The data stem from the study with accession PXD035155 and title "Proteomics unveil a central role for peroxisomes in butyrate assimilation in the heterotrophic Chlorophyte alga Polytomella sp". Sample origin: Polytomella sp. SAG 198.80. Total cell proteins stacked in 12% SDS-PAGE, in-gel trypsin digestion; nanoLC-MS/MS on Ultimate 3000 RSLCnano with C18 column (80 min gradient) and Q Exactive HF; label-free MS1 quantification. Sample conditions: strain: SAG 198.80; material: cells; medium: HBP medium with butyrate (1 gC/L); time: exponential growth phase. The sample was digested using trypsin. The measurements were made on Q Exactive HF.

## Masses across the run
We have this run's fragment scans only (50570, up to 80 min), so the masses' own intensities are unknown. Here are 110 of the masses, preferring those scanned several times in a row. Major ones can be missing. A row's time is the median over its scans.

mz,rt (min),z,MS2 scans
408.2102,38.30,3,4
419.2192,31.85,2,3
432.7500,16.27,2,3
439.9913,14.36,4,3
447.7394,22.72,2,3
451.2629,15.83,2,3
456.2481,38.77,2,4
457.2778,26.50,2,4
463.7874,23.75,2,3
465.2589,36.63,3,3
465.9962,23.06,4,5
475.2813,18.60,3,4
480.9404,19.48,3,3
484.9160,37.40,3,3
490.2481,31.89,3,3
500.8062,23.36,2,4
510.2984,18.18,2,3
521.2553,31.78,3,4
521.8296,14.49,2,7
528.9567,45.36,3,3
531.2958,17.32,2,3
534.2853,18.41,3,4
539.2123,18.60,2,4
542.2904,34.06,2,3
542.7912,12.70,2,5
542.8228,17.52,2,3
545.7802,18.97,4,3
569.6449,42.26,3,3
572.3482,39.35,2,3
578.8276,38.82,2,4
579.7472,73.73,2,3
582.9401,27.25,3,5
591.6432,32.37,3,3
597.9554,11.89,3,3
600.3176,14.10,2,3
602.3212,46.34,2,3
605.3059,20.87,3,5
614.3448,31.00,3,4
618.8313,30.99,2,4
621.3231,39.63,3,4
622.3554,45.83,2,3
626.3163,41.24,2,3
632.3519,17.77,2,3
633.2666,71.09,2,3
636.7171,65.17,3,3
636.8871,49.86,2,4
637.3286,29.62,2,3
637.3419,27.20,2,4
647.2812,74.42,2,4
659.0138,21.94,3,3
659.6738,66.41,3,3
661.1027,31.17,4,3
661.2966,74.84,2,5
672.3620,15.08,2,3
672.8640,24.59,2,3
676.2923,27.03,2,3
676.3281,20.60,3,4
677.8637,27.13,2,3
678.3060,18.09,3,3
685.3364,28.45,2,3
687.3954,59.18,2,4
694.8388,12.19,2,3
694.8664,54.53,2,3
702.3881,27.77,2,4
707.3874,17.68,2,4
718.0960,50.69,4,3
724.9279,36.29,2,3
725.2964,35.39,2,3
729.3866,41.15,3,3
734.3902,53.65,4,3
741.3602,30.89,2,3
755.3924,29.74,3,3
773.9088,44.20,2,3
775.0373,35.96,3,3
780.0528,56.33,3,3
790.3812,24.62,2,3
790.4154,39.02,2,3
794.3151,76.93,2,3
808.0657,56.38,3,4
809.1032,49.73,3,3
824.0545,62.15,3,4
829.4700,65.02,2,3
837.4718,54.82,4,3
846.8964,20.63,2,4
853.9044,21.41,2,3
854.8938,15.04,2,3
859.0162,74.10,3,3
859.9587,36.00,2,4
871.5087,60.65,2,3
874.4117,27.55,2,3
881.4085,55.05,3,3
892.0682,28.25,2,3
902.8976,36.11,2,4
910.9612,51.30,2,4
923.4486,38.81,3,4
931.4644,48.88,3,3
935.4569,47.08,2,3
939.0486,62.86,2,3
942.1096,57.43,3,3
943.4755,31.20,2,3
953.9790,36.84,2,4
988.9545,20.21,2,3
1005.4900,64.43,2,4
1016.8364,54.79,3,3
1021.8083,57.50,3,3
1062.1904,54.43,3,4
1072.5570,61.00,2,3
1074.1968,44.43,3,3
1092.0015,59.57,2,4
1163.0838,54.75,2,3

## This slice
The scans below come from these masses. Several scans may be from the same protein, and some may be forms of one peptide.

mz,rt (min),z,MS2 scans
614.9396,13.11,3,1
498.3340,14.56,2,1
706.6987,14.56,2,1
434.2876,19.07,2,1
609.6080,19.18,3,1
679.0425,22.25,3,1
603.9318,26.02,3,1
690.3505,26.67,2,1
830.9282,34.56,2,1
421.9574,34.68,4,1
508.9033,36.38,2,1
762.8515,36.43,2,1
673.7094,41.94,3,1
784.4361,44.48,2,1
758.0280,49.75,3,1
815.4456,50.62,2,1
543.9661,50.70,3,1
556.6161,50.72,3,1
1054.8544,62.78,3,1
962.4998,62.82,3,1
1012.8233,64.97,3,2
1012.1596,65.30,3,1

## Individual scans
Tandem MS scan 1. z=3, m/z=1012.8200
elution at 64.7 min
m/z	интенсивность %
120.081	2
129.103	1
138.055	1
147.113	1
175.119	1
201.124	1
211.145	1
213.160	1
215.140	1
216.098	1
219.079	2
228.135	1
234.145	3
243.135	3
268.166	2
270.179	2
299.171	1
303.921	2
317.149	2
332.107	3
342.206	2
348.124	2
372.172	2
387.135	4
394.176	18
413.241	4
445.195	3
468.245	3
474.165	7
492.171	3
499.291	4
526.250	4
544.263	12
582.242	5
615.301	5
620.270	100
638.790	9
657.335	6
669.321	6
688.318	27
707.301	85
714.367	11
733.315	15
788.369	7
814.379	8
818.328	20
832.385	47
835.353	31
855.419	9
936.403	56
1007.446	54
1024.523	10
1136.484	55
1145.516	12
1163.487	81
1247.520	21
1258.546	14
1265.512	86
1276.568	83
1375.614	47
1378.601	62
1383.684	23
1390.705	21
Top hit: AM(ox)ESGQLVSDEIVIGLIEEATQSPEC(cam)SK, very high, 99%
Protein: adenylate kinase (PPAR00522_LOCUS13274, A0A7S0V1Q0, Polytomella parva)
Peak identities:
y1-H2O: 129.103
y1: 147.113
int. LV: 213.160
int. EI-CO: 215.140
int. QS: 216.098
b2: 219.079
y2: 234.145
int. EI: 243.135
int. VIG: 270.179
int. GQL: 299.171
int. SDE: 332.107
b3: 348.124
int. IEE: 372.172
int. PEC(cam): 387.135
y3: 394.176
int. GLIE: 413.241
int. SDEI: 445.195
b5-H2O: 474.165
b5: 492.171
y5: 620.270
b7-CH4SO: 669.321
y6: 707.301
b7: 733.315
b8-H2O: 814.379
y7-NH3: 818.328
b8: 832.385
y7: 835.353
b9-CH4SO: 855.419
y8: 936.403
y9: 1007.446
y10: 1136.484
b11: 1163.487
y11-H2O: 1247.520
b12-H2O: 1258.546
y11: 1265.512
b12: 1276.568
b13: 1375.614
y12: 1378.601

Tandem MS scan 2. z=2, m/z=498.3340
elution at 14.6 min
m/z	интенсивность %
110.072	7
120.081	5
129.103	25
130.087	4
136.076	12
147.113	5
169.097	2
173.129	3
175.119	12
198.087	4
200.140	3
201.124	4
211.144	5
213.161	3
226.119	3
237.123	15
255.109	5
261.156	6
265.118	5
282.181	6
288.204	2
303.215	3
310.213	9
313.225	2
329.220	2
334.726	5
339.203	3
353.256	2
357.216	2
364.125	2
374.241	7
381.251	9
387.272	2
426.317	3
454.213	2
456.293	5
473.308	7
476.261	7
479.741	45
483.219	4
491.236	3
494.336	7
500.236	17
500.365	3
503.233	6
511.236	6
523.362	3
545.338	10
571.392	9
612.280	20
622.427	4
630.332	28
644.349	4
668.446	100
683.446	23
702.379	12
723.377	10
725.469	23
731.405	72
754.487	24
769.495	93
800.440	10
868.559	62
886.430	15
Top hit: KLAPIVINK, high, 90%
Protein: Uncharacterized protein (PPAR00522_LOCUS5810, A0A7S0YCV7, Polytomella parva)
Peak identities:
y1-H2O: 129.103
y1-NH3: 130.087
y1: 147.113
y2: 261.156
b3: 313.225
y3-NH3: 357.216
y3: 374.241
y4: 473.308
b5: 523.362
b6: 622.427
y6: 683.446
y7: 754.487

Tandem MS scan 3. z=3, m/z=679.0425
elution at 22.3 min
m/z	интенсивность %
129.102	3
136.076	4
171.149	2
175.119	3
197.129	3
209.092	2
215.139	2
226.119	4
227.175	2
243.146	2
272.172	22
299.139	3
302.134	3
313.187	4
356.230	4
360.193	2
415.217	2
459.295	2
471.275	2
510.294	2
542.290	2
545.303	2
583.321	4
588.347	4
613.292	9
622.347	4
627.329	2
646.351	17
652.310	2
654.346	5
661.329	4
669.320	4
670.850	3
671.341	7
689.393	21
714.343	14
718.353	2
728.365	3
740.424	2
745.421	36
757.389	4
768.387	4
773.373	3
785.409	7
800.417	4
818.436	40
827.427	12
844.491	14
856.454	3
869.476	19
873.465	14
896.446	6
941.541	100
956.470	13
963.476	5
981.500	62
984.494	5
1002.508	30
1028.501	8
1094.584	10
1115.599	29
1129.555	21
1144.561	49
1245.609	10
Top hit: VVNLKADEPQPVVTEQIR, very high, 99%
Protein: adenylate kinase (PPAR00522_LOCUS13274, A0A7S0V1Q0, Polytomella parva)
Peak identities:
a2: 171.149
y1: 175.119
b3: 313.187
int. NLK: 356.230
y8(2+): 471.275
y4: 545.303
y5: 646.351
int. PVVTEQ: 654.346
b7: 740.424
y6: 745.421
y7: 844.491
b8: 869.476
y8: 941.541
b10: 1094.584
Likely interfering peptide: ILTAEITPEDPR/2 at m/z 677.87, with b2 227.175, y2 272.172, y5 613.292, y6 714.343, y7 827.427, y8 956.470

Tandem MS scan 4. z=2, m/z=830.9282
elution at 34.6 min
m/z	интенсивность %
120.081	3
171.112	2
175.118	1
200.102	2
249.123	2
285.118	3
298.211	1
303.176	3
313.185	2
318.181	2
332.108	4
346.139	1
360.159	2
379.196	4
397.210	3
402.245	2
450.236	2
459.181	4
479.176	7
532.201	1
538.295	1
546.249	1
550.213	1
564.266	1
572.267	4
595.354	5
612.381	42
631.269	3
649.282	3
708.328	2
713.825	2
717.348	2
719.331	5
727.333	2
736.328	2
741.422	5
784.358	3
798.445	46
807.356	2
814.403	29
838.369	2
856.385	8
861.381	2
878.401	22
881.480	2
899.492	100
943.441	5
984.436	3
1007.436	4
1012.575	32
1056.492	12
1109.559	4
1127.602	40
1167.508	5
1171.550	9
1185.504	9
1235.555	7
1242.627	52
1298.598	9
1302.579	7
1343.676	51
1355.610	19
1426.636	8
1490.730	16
Top hit: VAFTDDITGEPLVQR, very high, 99%
Protein: adenylate kinase (PPAR00522_LOCUS13274, A0A7S0V1Q0, Polytomella parva)
Peak identities:
Imm-F: 120.081
b2: 171.112
y1: 175.118
int. FT: 249.123
y2: 303.176
b3: 318.181
int. TDD: 332.108
int. GEPL: 397.210
y3: 402.245
int. FTDD: 479.176
y5-NH3: 595.354
y5: 612.381
b6-H2O: 631.269
b6: 649.282
y6: 741.422
y7: 798.445
y8-H2O: 881.480
y8: 899.492
y9: 1012.575
y10: 1127.602
y11: 1242.627
y12: 1343.676
Likely interfering peptide: QAITAAGSGC(cam)M(ox)AGLEAEHFISSHE/3 at m/z 830.70, with b2 200.102, y2 285.118, b3 313.185, y4 459.181, y5 572.267, y6 719.331, y11 1298.598, y12 1355.610

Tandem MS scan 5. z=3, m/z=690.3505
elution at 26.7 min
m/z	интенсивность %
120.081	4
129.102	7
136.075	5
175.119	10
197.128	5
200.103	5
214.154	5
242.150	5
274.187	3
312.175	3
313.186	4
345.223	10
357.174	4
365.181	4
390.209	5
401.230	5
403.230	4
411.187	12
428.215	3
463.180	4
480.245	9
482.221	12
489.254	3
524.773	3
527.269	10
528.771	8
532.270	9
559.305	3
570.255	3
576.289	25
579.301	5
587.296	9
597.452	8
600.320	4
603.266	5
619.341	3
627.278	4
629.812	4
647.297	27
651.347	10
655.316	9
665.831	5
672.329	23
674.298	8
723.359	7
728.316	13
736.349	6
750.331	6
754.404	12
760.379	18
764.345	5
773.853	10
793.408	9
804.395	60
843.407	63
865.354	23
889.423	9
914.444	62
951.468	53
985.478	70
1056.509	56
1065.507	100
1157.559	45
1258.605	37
Top hit: QLADAVAAATTAAASTQHGTGR, very high, 99%
Protein: Uncharacterized protein (PPAR00522_LOCUS9880, A0A7S0YFG3, Polytomella parva)
Peak identities:
y1: 175.119
a2: 214.154
b2: 242.150
b3: 313.186
int. ADAV: 357.174
y4: 390.209
b4-NH3: 411.187
b4: 428.215
b5-NH3: 482.221
y5: 527.269
y11(2+): 528.771
y13(2+): 629.812
b7-H2O: 651.347
y6: 655.316
b8-NH3: 723.359
b9-H2O: 793.408
y8: 843.407
y9: 914.444
y10: 985.478
y11: 1056.509
y12: 1157.559
y13: 1258.605

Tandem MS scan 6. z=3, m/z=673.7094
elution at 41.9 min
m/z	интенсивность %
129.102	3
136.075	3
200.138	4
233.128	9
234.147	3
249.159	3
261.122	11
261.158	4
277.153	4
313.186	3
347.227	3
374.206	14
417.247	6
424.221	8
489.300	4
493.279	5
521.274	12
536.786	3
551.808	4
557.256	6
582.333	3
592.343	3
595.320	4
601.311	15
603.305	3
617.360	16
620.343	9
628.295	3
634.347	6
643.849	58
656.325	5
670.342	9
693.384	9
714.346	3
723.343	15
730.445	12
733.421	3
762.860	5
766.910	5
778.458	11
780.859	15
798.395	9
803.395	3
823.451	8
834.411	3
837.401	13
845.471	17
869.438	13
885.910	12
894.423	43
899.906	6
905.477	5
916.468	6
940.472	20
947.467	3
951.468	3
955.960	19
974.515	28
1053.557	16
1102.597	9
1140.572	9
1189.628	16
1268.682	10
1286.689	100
Top hit: IPYIFVPSKEDLGAAALSK, very high, 98%
Protein: H/ACA ribonucleoprotein complex subunit 2 (PPAR00522_LOCUS16426, A0A7S0VCD9, Polytomella parva)
Peak identities:
y1-H2O: 129.102
Imm-Y: 136.075
int. PY-CO: 233.128
y2: 234.147
int. YI-CO: 249.159
int. PY: 261.122
int. IF: 261.158
int. YI: 277.153
int. PSK: 313.186
y3: 347.227
b3: 374.206
int. YIF: 424.221
y5: 489.300
int. PYIF: 521.274
y11(2+): 551.808
int. PSKED: 557.256
y12(2+): 595.320
y7: 617.360
int. PYIFV: 620.343
y13(2+): 643.849
int. PSKEDL: 670.342
y14(2+): 693.384
y8: 730.445
b6: 733.421
y15(2+): 766.910
y16(2+): 823.451
y9: 845.471
y10: 974.515
y11: 1102.597
y12: 1189.628
y13-H2O: 1268.682
y13: 1286.689

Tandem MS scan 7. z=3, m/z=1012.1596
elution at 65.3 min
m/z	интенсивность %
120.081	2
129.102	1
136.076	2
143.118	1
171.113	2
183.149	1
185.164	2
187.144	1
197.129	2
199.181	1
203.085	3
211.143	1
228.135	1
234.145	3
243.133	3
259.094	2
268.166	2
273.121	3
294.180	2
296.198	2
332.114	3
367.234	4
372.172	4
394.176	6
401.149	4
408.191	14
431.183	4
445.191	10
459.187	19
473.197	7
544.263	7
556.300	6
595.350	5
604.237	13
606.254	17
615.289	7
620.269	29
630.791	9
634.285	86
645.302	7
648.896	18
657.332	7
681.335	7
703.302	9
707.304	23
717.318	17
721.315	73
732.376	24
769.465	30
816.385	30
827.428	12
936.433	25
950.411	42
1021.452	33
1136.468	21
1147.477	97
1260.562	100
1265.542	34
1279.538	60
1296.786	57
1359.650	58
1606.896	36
Top hit: AMESGQLVSDEIVIGLIEEATQSPEC(pam)SK, moderate, 75%
Protein: adenylate kinase (PPAR00522_LOCUS13274, A0A7S0V1Q0, Polytomella parva), if the peptide is right
Peak identities:
y1-H2O: 129.102
int. IG-CO: 143.118
int. IG: 171.113
b2: 203.085
y2: 234.145
int. EI: 243.133
int. IEE: 372.172
b4-H2O: 401.149
y3: 408.191
int. SDEI: 445.191
b6: 604.237
y5: 634.285
y6-H2O: 703.302
b7: 717.318
y6: 721.315
b8: 816.385
y8: 950.411
y9: 1021.452
b11: 1147.477
b12: 1260.562
y11: 1279.538
b13: 1359.650

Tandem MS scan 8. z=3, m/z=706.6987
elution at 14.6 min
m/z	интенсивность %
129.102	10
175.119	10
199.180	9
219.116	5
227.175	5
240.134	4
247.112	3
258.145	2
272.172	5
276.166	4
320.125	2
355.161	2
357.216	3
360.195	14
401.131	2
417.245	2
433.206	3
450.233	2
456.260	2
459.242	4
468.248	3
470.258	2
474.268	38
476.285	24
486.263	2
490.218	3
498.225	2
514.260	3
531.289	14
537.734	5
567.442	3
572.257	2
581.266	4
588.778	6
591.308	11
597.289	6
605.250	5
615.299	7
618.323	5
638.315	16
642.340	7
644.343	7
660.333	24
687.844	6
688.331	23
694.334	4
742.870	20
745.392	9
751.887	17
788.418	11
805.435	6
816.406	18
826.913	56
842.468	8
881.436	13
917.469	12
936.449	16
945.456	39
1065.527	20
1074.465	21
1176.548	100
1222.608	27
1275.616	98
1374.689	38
Top hit: LLEEEKVVGSDEKENLER at M+2, very high, 99%
Protein: Uncharacterized protein (PPAR00522_LOCUS2851, A0A7S0YB21, Polytomella parva)
Peak identities:
y1: 175.119
a2: 199.180
b2: 227.175
int. EK-H2O: 240.134
int. EK: 258.145
int. EKV: 357.216
y3: 417.245
y7-H2O(2+): 450.233
y7(2+): 459.242
y4-NH3: 514.260
y4: 531.289
y10(2+): 588.778
b11-H2O(2+): 591.308
y11(2+): 638.315
y5: 660.333
y12(2+): 687.844
y13(2+): 751.887
y6: 788.418
y14(2+): 816.406
y7: 917.469
y16-H2O(2+): 936.449
y16(2+): 945.456
y10: 1176.548
y11: 1275.616
y12: 1374.689

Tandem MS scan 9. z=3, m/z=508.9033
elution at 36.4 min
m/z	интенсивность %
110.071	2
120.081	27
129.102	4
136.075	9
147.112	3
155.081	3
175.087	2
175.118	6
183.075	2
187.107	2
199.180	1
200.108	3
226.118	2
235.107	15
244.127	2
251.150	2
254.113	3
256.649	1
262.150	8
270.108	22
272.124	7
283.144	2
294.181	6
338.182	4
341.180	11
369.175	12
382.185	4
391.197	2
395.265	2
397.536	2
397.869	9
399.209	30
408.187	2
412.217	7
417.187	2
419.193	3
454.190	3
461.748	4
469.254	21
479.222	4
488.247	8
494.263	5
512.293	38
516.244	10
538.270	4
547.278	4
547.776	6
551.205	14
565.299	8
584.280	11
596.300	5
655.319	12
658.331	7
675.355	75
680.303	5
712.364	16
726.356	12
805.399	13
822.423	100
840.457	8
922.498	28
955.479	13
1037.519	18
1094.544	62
Top hit: DFGSYDKFAAEFK, very high, 99%
Protein: Superoxide dismutase (A6XGW3, Polytomella parva)
Peak identities:
Imm-F: 120.081
y1-H2O: 129.102
Imm-Y: 136.075
y1: 147.112
a2: 235.107
y2: 294.181
y7-NH3(2+): 412.217
y4: 494.263
y5-H2O: 547.278
y5: 565.299
y6: 712.364
y7: 840.457
y8: 955.479

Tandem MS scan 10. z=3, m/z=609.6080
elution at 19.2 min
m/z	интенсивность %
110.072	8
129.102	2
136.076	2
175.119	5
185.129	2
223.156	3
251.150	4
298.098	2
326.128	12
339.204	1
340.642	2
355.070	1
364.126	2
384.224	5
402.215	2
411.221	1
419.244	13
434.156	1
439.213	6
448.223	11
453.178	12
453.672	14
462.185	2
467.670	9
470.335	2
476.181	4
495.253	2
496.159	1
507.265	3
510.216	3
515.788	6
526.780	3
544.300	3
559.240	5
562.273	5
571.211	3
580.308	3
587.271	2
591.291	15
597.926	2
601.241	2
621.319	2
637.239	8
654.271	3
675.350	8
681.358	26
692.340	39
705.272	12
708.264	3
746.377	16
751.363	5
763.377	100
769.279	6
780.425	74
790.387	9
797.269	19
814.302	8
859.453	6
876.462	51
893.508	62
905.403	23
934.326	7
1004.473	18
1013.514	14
Top hit: QDHC(cam)LC(cam)HLATGDMLR, very high, 99%
Protein: adenylate kinase (PPAR00522_LOCUS13274, A0A7S0V1Q0, Polytomella parva)
Peak identities:
Imm-H: 110.072
y1: 175.119
int. LA: 185.129
int. HL-CO: 223.156
int. HL: 251.150
int. HC(cam): 298.098
b3-NH3: 364.126
y3-NH3: 402.215
y3: 419.244
int. C(cam)LC(cam): 434.156
b7-NH3(2+): 467.670
b7(2+): 476.181
y9(2+): 507.265
b9-H2O(2+): 559.240
int. HC(cam)LC(cam): 571.211
y5: 591.291
b5-NH3: 637.239
b5: 654.271
y6: 692.340
y7: 763.377
b6-NH3: 797.269
b6: 814.302
y8: 876.462
b7-NH3: 934.326
y9: 1013.514

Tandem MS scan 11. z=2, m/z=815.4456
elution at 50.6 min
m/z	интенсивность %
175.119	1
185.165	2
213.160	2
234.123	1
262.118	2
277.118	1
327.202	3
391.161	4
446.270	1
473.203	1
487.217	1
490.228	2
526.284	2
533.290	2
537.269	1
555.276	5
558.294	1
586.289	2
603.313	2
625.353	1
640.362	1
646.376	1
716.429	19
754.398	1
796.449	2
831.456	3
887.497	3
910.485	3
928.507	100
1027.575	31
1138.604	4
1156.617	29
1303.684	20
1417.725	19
Top hit: VLNFEVPDSLLVER, very high, 99%
Protein: adenylate kinase (PPAR00522_LOCUS13274, A0A7S0V1Q0, Polytomella parva)
Peak identities:
y1: 175.119
a2: 185.165
b2: 213.160
int. NF-CO: 234.123
int. NF: 262.118
int. FE: 277.118
b3: 327.202
int. NFE: 391.161
int. NFEV: 490.228
int. PDSLL: 526.284
b5-NH3: 586.289
b5: 603.313
int. PDSLLV: 625.353
y6: 716.429
y7: 831.456
y8: 928.507
y9: 1027.575
y10-H2O: 1138.604
y10: 1156.617
y11: 1303.684
y12: 1417.725

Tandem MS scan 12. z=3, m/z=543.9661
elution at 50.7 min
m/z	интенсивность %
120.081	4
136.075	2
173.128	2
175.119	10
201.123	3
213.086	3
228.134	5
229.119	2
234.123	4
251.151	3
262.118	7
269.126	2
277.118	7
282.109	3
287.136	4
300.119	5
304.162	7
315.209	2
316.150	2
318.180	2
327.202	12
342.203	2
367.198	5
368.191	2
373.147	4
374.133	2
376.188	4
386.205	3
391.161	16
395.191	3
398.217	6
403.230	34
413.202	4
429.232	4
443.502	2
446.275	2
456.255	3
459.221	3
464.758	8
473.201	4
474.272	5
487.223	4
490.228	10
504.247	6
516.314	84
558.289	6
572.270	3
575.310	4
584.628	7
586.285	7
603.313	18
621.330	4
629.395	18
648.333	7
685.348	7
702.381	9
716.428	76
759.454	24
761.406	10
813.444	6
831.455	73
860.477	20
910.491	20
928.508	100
Same neutral mass as scan 11, in a different charge state and at about the same time. Shared peaks include scan 11's b3, b5, y1, y6, y7 and y8.
Top hit: VLNFEVPDSLLVER, very high, 99%
Protein: adenylate kinase (PPAR00522_LOCUS13274, A0A7S0V1Q0, Polytomella parva)
Peak identities:
Imm-F: 120.081
int. SL-CO: 173.128
y1: 175.119
int. SL: 201.123
int. PD: 213.086
int. LN: 228.134
int. EV: 229.119
int. NF-CO: 234.123
int. NF: 262.118
int. FE: 277.118
int. PDS-H2O: 282.109
y2-NH3: 287.136
int. PDS: 300.119
y2: 304.162
int. DSL: 316.150
b3: 327.202
int. LVE: 342.203
int. NFE-H2O: 373.147
int. FEV: 376.188
y3-NH3: 386.205
int. NFE: 391.161
y3: 403.230
int. PDSL: 413.202
int. DSLL: 429.232
a4: 446.275
y8(2+): 464.758
b4: 474.272
int. NFEV: 490.228
int. LNFE: 504.247
y4: 516.314
b5-NH3: 586.285
b5: 603.313
y5: 629.395
b6-NH3: 685.348
b6: 702.381
y6: 716.428
y7-H2O: 813.444
y7: 831.455
y8-H2O: 910.491
y8: 928.508

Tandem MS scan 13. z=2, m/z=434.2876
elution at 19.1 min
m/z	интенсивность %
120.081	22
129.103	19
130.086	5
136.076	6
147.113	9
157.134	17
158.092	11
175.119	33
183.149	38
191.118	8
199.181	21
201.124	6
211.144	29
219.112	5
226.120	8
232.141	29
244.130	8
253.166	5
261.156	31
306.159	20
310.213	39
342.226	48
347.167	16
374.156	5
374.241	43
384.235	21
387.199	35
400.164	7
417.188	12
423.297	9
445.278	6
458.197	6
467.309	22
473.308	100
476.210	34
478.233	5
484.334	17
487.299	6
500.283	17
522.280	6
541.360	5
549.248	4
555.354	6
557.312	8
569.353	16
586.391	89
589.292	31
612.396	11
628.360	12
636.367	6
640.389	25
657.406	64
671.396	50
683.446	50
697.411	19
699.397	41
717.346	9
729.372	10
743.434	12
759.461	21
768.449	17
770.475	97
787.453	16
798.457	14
Relative to scan 2, this peptide measures about 128.09 Da lighter. Recurring here: scan 2's y1, y2, y3, y4 and y6.
Top hit: LAPIVINK, very high, 99%
Protein: Uncharacterized protein (PPAR00522_LOCUS5810, A0A7S0YCV7, Polytomella parva)
Peak identities:
y1-H2O: 129.103
y1-NH3: 130.086
y1: 147.113
a2: 157.134
y2-NH3: 244.130
y2: 261.156
int. PIV: 310.213
y6(2+): 342.226
y3: 374.241
int. PIVI: 423.297
y4: 473.308
y5: 586.391
y6: 683.446

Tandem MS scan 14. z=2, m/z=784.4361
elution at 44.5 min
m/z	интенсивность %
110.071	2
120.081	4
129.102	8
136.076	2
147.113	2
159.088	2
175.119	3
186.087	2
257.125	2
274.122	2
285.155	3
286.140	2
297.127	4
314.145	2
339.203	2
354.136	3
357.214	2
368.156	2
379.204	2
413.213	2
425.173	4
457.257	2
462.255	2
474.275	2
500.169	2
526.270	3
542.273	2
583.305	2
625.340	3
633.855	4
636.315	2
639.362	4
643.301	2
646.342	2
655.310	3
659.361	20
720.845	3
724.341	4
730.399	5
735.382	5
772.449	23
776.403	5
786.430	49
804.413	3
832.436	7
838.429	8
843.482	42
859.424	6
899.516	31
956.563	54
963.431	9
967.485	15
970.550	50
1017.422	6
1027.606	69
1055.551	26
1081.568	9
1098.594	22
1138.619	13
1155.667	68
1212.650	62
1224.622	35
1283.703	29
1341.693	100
Top hit: VGQQQALALGQWLR, very high, 99%
Protein: Uncharacterized protein (PPAR00522_LOCUS2851, A0A7S0YB21, Polytomella parva)
Peak identities:
a2: 129.102
y1: 175.119
b3: 285.155
int. GQQ: 314.145
b4: 413.213
y3-NH3: 457.257
y3: 474.275
y11-NH3(2+): 633.855
y5: 659.361
y6: 772.449
y7: 843.482
y8: 956.563
y9: 1027.606
y10-NH3: 1138.619
y10: 1155.667
y11: 1283.703

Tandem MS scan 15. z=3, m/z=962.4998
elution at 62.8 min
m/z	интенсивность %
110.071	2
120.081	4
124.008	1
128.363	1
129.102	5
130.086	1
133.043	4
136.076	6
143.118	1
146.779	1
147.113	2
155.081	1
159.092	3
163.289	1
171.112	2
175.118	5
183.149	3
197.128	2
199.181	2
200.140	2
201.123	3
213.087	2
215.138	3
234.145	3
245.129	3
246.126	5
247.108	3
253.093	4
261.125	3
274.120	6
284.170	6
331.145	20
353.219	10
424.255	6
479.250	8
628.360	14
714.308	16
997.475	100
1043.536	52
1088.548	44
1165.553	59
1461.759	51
Top hit: GIC(cam)LLAGDISPIDVLTHIPIVC(cam)EDHK, high, 90%
Protein: H/ACA ribonucleoprotein complex subunit 2 (PPAR00522_LOCUS16426, A0A7S0VCD9, Polytomella parva)
Peak identities:
Imm-H: 110.071
y1-H2O: 129.102
y1-NH3: 130.086
Imm-C(cam): 133.043
a2: 143.118
y1: 147.113
b2: 171.112
int. LT-H2O: 197.128
int. IS: 201.123
int. LT: 215.138
int. IC(cam)-CO: 246.126
int. DH: 253.093
int. IC(cam): 274.120
y2: 284.170
b3: 331.145
b6: 628.360
int. PIVC(cam)ED: 714.308
y8: 997.475
y18(2+): 1043.536
y12: 1461.759

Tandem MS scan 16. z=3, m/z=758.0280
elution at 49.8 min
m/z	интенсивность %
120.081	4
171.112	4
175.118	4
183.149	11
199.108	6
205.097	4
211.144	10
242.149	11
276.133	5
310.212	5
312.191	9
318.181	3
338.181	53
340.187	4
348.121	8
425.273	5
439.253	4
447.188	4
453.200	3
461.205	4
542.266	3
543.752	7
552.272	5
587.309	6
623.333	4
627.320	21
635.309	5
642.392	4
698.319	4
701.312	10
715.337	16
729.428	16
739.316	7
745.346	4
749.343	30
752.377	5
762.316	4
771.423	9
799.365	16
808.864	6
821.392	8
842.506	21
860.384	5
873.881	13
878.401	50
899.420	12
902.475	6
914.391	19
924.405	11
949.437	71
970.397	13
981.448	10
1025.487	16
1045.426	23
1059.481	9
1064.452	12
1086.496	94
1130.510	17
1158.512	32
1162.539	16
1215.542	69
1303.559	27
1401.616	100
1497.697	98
Top hit: TPILTMDVWEHAYYVDYR, very high, 99%
Protein: Superoxide dismutase (A6XGW3, Polytomella parva)
Peak identities:
a2: 171.112
y1: 175.118
int. PI-CO: 183.149
b2: 199.108
int. PI: 211.144
b3: 312.191
y2: 338.181
int. TMD: 348.121
b4: 425.273
int. TMDV: 447.188
int. LTMD: 461.205
y8(2+): 543.752
y4: 552.272
y10(2+): 701.312
y5: 715.337
y6-H2O: 860.384
y13(2+): 873.881
y6: 878.401
y14(2+): 924.405
y7: 949.437
y8: 1086.496
y9: 1215.542
y10: 1401.616

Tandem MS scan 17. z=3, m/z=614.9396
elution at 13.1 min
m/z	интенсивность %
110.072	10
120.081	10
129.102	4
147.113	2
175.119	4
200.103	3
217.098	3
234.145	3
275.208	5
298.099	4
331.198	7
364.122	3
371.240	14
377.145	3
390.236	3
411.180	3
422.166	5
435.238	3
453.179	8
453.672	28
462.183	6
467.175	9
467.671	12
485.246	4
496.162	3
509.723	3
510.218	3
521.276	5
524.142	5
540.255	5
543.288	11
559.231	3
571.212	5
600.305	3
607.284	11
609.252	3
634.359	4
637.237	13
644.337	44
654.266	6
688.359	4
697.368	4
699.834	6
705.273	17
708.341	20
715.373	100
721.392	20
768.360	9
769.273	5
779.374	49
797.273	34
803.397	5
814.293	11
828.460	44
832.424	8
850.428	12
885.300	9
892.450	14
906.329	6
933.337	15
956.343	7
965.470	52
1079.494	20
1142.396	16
Against scan 10, this peptide measures about 15.99 Da heavier. Shared peaks include scan 10's b5, b6 and y1. Moved by the same mass: that scan's y3 to 435.238, y5 to 607.284, y6 to 708.341, y7 to 779.374, y8 to 892.450.
Top hit: QDHC(cam)LC(cam)HLATGDM(ox)LR, very high, 99%
Protein: adenylate kinase (PPAR00522_LOCUS13274, A0A7S0V1Q0, Polytomella parva)
Peak identities:
Imm-H: 110.072
y1: 175.119
b3-NH3: 364.122
y3-CH4SO: 371.240
int. HC(cam)L: 411.180
y3: 435.238
b7-H2O(2+): 467.175
b7-NH3(2+): 467.671
y5-CH4SO: 543.288
b9-H2O(2+): 559.231
int. HC(cam)LC(cam): 571.212
y5: 607.284
parent-NH3(3+): 609.252
b5-NH3: 637.237
y6-CH4SO: 644.337
b5: 654.266
y6: 708.341
y7-CH4SO: 715.373
y7: 779.374
b6-NH3: 797.273
b6: 814.293
y8-CH4SO: 828.460
y8: 892.450
b7-H2O: 933.337

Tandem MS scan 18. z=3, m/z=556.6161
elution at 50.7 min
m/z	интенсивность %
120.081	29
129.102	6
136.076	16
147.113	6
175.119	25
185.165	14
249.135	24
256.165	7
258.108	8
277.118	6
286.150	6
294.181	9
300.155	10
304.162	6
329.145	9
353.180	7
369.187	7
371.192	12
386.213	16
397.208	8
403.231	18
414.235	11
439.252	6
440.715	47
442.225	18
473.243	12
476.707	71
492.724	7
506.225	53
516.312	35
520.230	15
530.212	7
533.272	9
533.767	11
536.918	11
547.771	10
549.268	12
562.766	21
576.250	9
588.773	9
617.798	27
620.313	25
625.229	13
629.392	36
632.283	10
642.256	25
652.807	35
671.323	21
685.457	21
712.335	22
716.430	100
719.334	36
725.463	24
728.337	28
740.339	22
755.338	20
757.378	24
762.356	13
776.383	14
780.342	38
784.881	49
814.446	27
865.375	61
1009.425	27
Relative to scan 12, this peptide measures about 37.95 Da heavier. Recurring here: that scan's y1, y2, y3, y4, y5 and y6.
Top hit: VLNFEVPDSLLVER, carrying a calcium ion in place of two protons (+37.947 Da) at an undetermined site, high, 90%
Protein: adenylate kinase (PPAR00522_LOCUS13274, A0A7S0V1Q0, Polytomella parva)
Peak identities:
Imm-F: 120.081
y1: 175.119
a2: 185.165
y2-H2O: 286.150
y2: 304.162
y3: 403.231
y4: 516.312
y9(2+): 533.272
y10-H2O(2+): 588.773
y5: 629.392
y11(2+): 671.323
y6: 716.430
y12-H2O(2+): 719.334
y12(2+): 728.337
y13-NH3(2+): 776.383
y13(2+): 784.881

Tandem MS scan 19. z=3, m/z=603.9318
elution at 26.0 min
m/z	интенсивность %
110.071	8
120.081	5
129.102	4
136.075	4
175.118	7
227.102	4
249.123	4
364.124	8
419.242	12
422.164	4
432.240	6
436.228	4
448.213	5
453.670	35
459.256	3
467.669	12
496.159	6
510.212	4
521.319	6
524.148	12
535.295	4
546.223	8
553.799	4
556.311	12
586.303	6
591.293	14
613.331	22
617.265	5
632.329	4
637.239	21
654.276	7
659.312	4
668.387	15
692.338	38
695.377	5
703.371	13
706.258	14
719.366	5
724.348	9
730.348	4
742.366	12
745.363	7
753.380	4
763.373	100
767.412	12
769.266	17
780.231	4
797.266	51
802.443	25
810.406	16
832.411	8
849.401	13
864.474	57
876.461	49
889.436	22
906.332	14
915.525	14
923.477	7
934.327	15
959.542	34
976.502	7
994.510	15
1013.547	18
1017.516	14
Against scan 10, the neutral mass is about 17.03 Da lighter. Recurring here: scan 10's y1, y3, y5, y6, y7 and y8. Shifted by that mass, divided by the ion's charge: scan 10's b5 to 637.239, b6 to 797.266, b7(2+) to 467.669.
Top hit: (pyro)-QDHC(cam)LC(cam)HLATGDMLR, very high, 99%
Protein: adenylate kinase (PPAR00522_LOCUS13274, A0A7S0V1Q0, Polytomella parva)
Peak identities:
Imm-H: 110.071
y1: 175.118
b3: 364.124
y3: 419.242
b7(2+): 467.669
a4: 496.159
b4: 524.148
y5: 591.293
b5: 637.239
y6: 692.338
y7-H2O: 745.363
y7: 763.373
b6: 797.266
y8: 876.461
a7: 906.332
b7: 934.327

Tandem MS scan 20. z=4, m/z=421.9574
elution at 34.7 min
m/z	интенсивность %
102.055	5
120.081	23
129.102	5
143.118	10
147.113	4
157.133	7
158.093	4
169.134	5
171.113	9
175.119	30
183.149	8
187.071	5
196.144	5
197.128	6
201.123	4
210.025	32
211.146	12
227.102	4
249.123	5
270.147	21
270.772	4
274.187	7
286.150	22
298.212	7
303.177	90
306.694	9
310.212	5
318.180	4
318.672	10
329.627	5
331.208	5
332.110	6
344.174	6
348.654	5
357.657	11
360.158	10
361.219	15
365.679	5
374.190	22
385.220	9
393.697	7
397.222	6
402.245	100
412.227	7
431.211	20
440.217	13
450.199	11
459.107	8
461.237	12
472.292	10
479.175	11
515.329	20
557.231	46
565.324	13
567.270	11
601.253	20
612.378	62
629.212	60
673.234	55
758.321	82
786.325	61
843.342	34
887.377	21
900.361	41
Against scan 4, this peptide measures about 23.96 Da heavier. Recurring here: that scan's b2, b3, y1, y2, y3 and y5. Shifted by that mass: that scan's b6 to 673.234.
Top hit: VAFTDDITGEPLVQR with an aluminium ion in place of three protons (+23.958 Da); the site is not settled, high, 90%
Protein: adenylate kinase (PPAR00522_LOCUS13274, A0A7S0V1Q0, Polytomella parva)
Peak identities:
Imm-E: 102.055
Imm-F: 120.081
a2: 143.118
y1-NH3: 158.093
b2: 171.113
y1: 175.119
int. GE: 187.071
int. EP: 227.102
int. FT: 249.123
y2-NH3: 286.150
y2: 303.177
y5(2+): 306.694
int. PLV: 310.212
b3: 318.180
y3-NH3: 385.220
y3: 402.245
y4: 515.329
y5: 612.378
b6: 673.234
b7: 786.325
b8: 887.377

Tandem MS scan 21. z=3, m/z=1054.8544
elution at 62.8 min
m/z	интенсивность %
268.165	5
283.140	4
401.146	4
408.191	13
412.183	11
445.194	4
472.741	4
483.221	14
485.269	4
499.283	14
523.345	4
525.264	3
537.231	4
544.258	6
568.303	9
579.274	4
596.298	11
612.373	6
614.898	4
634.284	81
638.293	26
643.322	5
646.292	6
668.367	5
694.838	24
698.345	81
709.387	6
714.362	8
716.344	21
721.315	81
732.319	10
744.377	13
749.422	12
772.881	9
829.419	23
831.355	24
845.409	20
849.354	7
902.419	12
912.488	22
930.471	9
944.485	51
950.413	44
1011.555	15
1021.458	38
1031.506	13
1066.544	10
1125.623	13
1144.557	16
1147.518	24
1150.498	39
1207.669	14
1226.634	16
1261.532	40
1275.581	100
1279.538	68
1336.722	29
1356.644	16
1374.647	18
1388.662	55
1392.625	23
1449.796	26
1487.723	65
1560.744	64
Top hit: KAMESGQLVSDEIVIGLIEEATQSPEC(pam)SK, moderate, 70%
Protein: adenylate kinase (PPAR00522_LOCUS13274, A0A7S0V1Q0, Polytomella parva), if the peptide is right
Peak identities:
int. PEC(pam): 401.146
y3: 408.191
int. SDEI: 445.194
b9(2+): 472.741
y4: 537.231
y5: 634.284
b12(2+): 638.293
b13(2+): 694.838
y6: 721.315
b7: 732.319
b14(2+): 744.377
b16(2+): 829.419
y7-H2O: 831.355
b8: 845.409
b9: 944.485
y8: 950.413
y9: 1021.458
b10: 1031.506
y10: 1150.498
y11-H2O: 1261.532
b12: 1275.581
y11: 1279.538
b13: 1388.662
y12: 1392.625
b14: 1487.723

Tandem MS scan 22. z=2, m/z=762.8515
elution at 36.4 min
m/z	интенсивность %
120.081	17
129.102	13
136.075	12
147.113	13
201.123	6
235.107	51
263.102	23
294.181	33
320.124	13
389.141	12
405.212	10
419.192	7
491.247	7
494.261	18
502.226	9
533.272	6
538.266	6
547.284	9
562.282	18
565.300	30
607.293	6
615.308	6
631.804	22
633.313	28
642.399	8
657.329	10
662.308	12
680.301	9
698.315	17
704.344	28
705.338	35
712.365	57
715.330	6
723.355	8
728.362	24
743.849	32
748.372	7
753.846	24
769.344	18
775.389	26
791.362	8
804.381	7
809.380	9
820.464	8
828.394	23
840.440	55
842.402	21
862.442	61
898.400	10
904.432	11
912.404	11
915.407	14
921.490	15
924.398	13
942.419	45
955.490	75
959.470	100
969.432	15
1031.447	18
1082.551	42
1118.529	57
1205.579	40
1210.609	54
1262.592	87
Same neutral mass as scan 9, at another charge and at about the same time. Shared peaks include that scan's y1, y2, y4, y5, y6 and y8.
Top hit: DFGSYDKFAAEFK, very high, 99%
Protein: Superoxide dismutase (A6XGW3, Polytomella parva)
Peak identities:
Imm-F: 120.081
y1-H2O: 129.102
Imm-Y: 136.075
y1: 147.113
a2: 235.107
b2: 263.102
y2: 294.181
b3: 320.124
b4-H2O: 389.141
y3-H2O: 405.212
int. FAAE: 419.192
y4: 494.261
y5-H2O: 547.284
y5: 565.300
y11(2+): 631.804
y12(2+): 705.338
y6: 712.365
parent-H2O(2+): 753.846
y8: 955.490
b9: 1031.447
y10: 1205.579
y11: 1262.592

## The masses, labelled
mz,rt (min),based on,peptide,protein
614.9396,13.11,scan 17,QDHC(cam)LC(cam)HLATGDM(ox)LR,adenylate kinase (A0A7S0V1Q0)
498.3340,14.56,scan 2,KLAPIVINK,Uncharacterized protein (A0A7S0YCV7)
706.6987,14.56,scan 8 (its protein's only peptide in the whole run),LLEEEKVVGSDEKENLER at M+2,Uncharacterized protein (A0A7S0YB21) (rests on one peptide)
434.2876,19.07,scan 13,LAPIVINK,Uncharacterized protein (A0A7S0YCV7)
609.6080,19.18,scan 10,QDHC(cam)LC(cam)HLATGDMLR,adenylate kinase (A0A7S0V1Q0)
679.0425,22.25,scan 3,VVNLKADEPQPVVTEQIR,adenylate kinase (A0A7S0V1Q0)
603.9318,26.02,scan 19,(pyro)-QDHC(cam)LC(cam)HLATGDMLR,adenylate kinase (A0A7S0V1Q0)
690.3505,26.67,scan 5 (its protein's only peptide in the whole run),QLADAVAAATTAAASTQHGTGR,Uncharacterized protein (A0A7S0YFG3) (rests on one peptide)
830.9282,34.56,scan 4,VAFTDDITGEPLVQR,adenylate kinase (A0A7S0V1Q0)
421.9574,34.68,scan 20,"VAFTDDITGEPLVQR plus an aluminium ion in place of three protons (+23.958 Da), site not determined",adenylate kinase (A0A7S0V1Q0)
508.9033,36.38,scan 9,DFGSYDKFAAEFK,Superoxide dismutase (A6XGW3)
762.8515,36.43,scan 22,DFGSYDKFAAEFK,Superoxide dismutase (A6XGW3)
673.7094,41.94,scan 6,IPYIFVPSKEDLGAAALSK,H/ACA ribonucleoprotein complex subunit 2 (A0A7S0VCD9)
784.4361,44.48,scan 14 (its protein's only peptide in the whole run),VGQQQALALGQWLR,Uncharacterized protein (A0A7S0YB21) (rests on one peptide)
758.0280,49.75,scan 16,TPILTMDVWEHAYYVDYR,Superoxide dismutase (A6XGW3)
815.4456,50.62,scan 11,VLNFEVPDSLLVER,adenylate kinase (A0A7S0V1Q0)
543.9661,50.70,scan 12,VLNFEVPDSLLVER,adenylate kinase (A0A7S0V1Q0)
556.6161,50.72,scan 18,"VLNFEVPDSLLVER plus a calcium ion in place of two protons (+37.947 Da), site not determined",adenylate kinase (A0A7S0V1Q0)
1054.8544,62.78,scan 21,KAMESGQLVSDEIVIGLIEEATQSPEC(pam)SK (uncertain),"adenylate kinase (A0A7S0V1Q0), if the peptide is right"
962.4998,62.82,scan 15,GIC(cam)LLAGDISPIDVLTHIPIVC(cam)EDHK,H/ACA ribonucleoprotein complex subunit 2 (A0A7S0VCD9)
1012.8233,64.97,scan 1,AM(ox)ESGQLVSDEIVIGLIEEATQSPEC(cam)SK,adenylate kinase (A0A7S0V1Q0)
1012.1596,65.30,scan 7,AMESGQLVSDEIVIGLIEEATQSPEC(pam)SK (uncertain),"adenylate kinase (A0A7S0V1Q0), if the peptide is right"

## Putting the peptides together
- Scans 1, 3, 4, 10, 11, 12, 17, 18, 19 and 20: 5 peptides of adenylate kinase (PPAR00522_LOCUS13274, A0A7S0V1Q0, Polytomella parva). These scans cover residues 50-64, 80-107, 138-151, 174-188 and 218-235 of its 238 residues. Scans 7 and 21 may belong here too.
- Scans 2 and 13: 2 peptides of Uncharacterized protein (PPAR00522_LOCUS5810, A0A7S0YCV7, Polytomella parva). These scans cover residues 91-99 of its 206 residues.
- Scans 6 and 15: 2 peptides of H/ACA ribonucleoprotein complex subunit 2 (PPAR00522_LOCUS16426, A0A7S0VCD9, Polytomella parva). These scans cover residues 62-106 of its 150 residues.
- Scans 8 and 14: 2 peptides of Uncharacterized protein (PPAR00522_LOCUS2851, A0A7S0YB21, Polytomella parva). These scans cover residues 425-438 and 447-464 of its 495 residues.
- Scans 9, 16 and 22: 2 peptides of Superoxide dismutase (A6XGW3, Polytomella parva). These scans cover residues 88-100 and 139-156 of its 156 residues.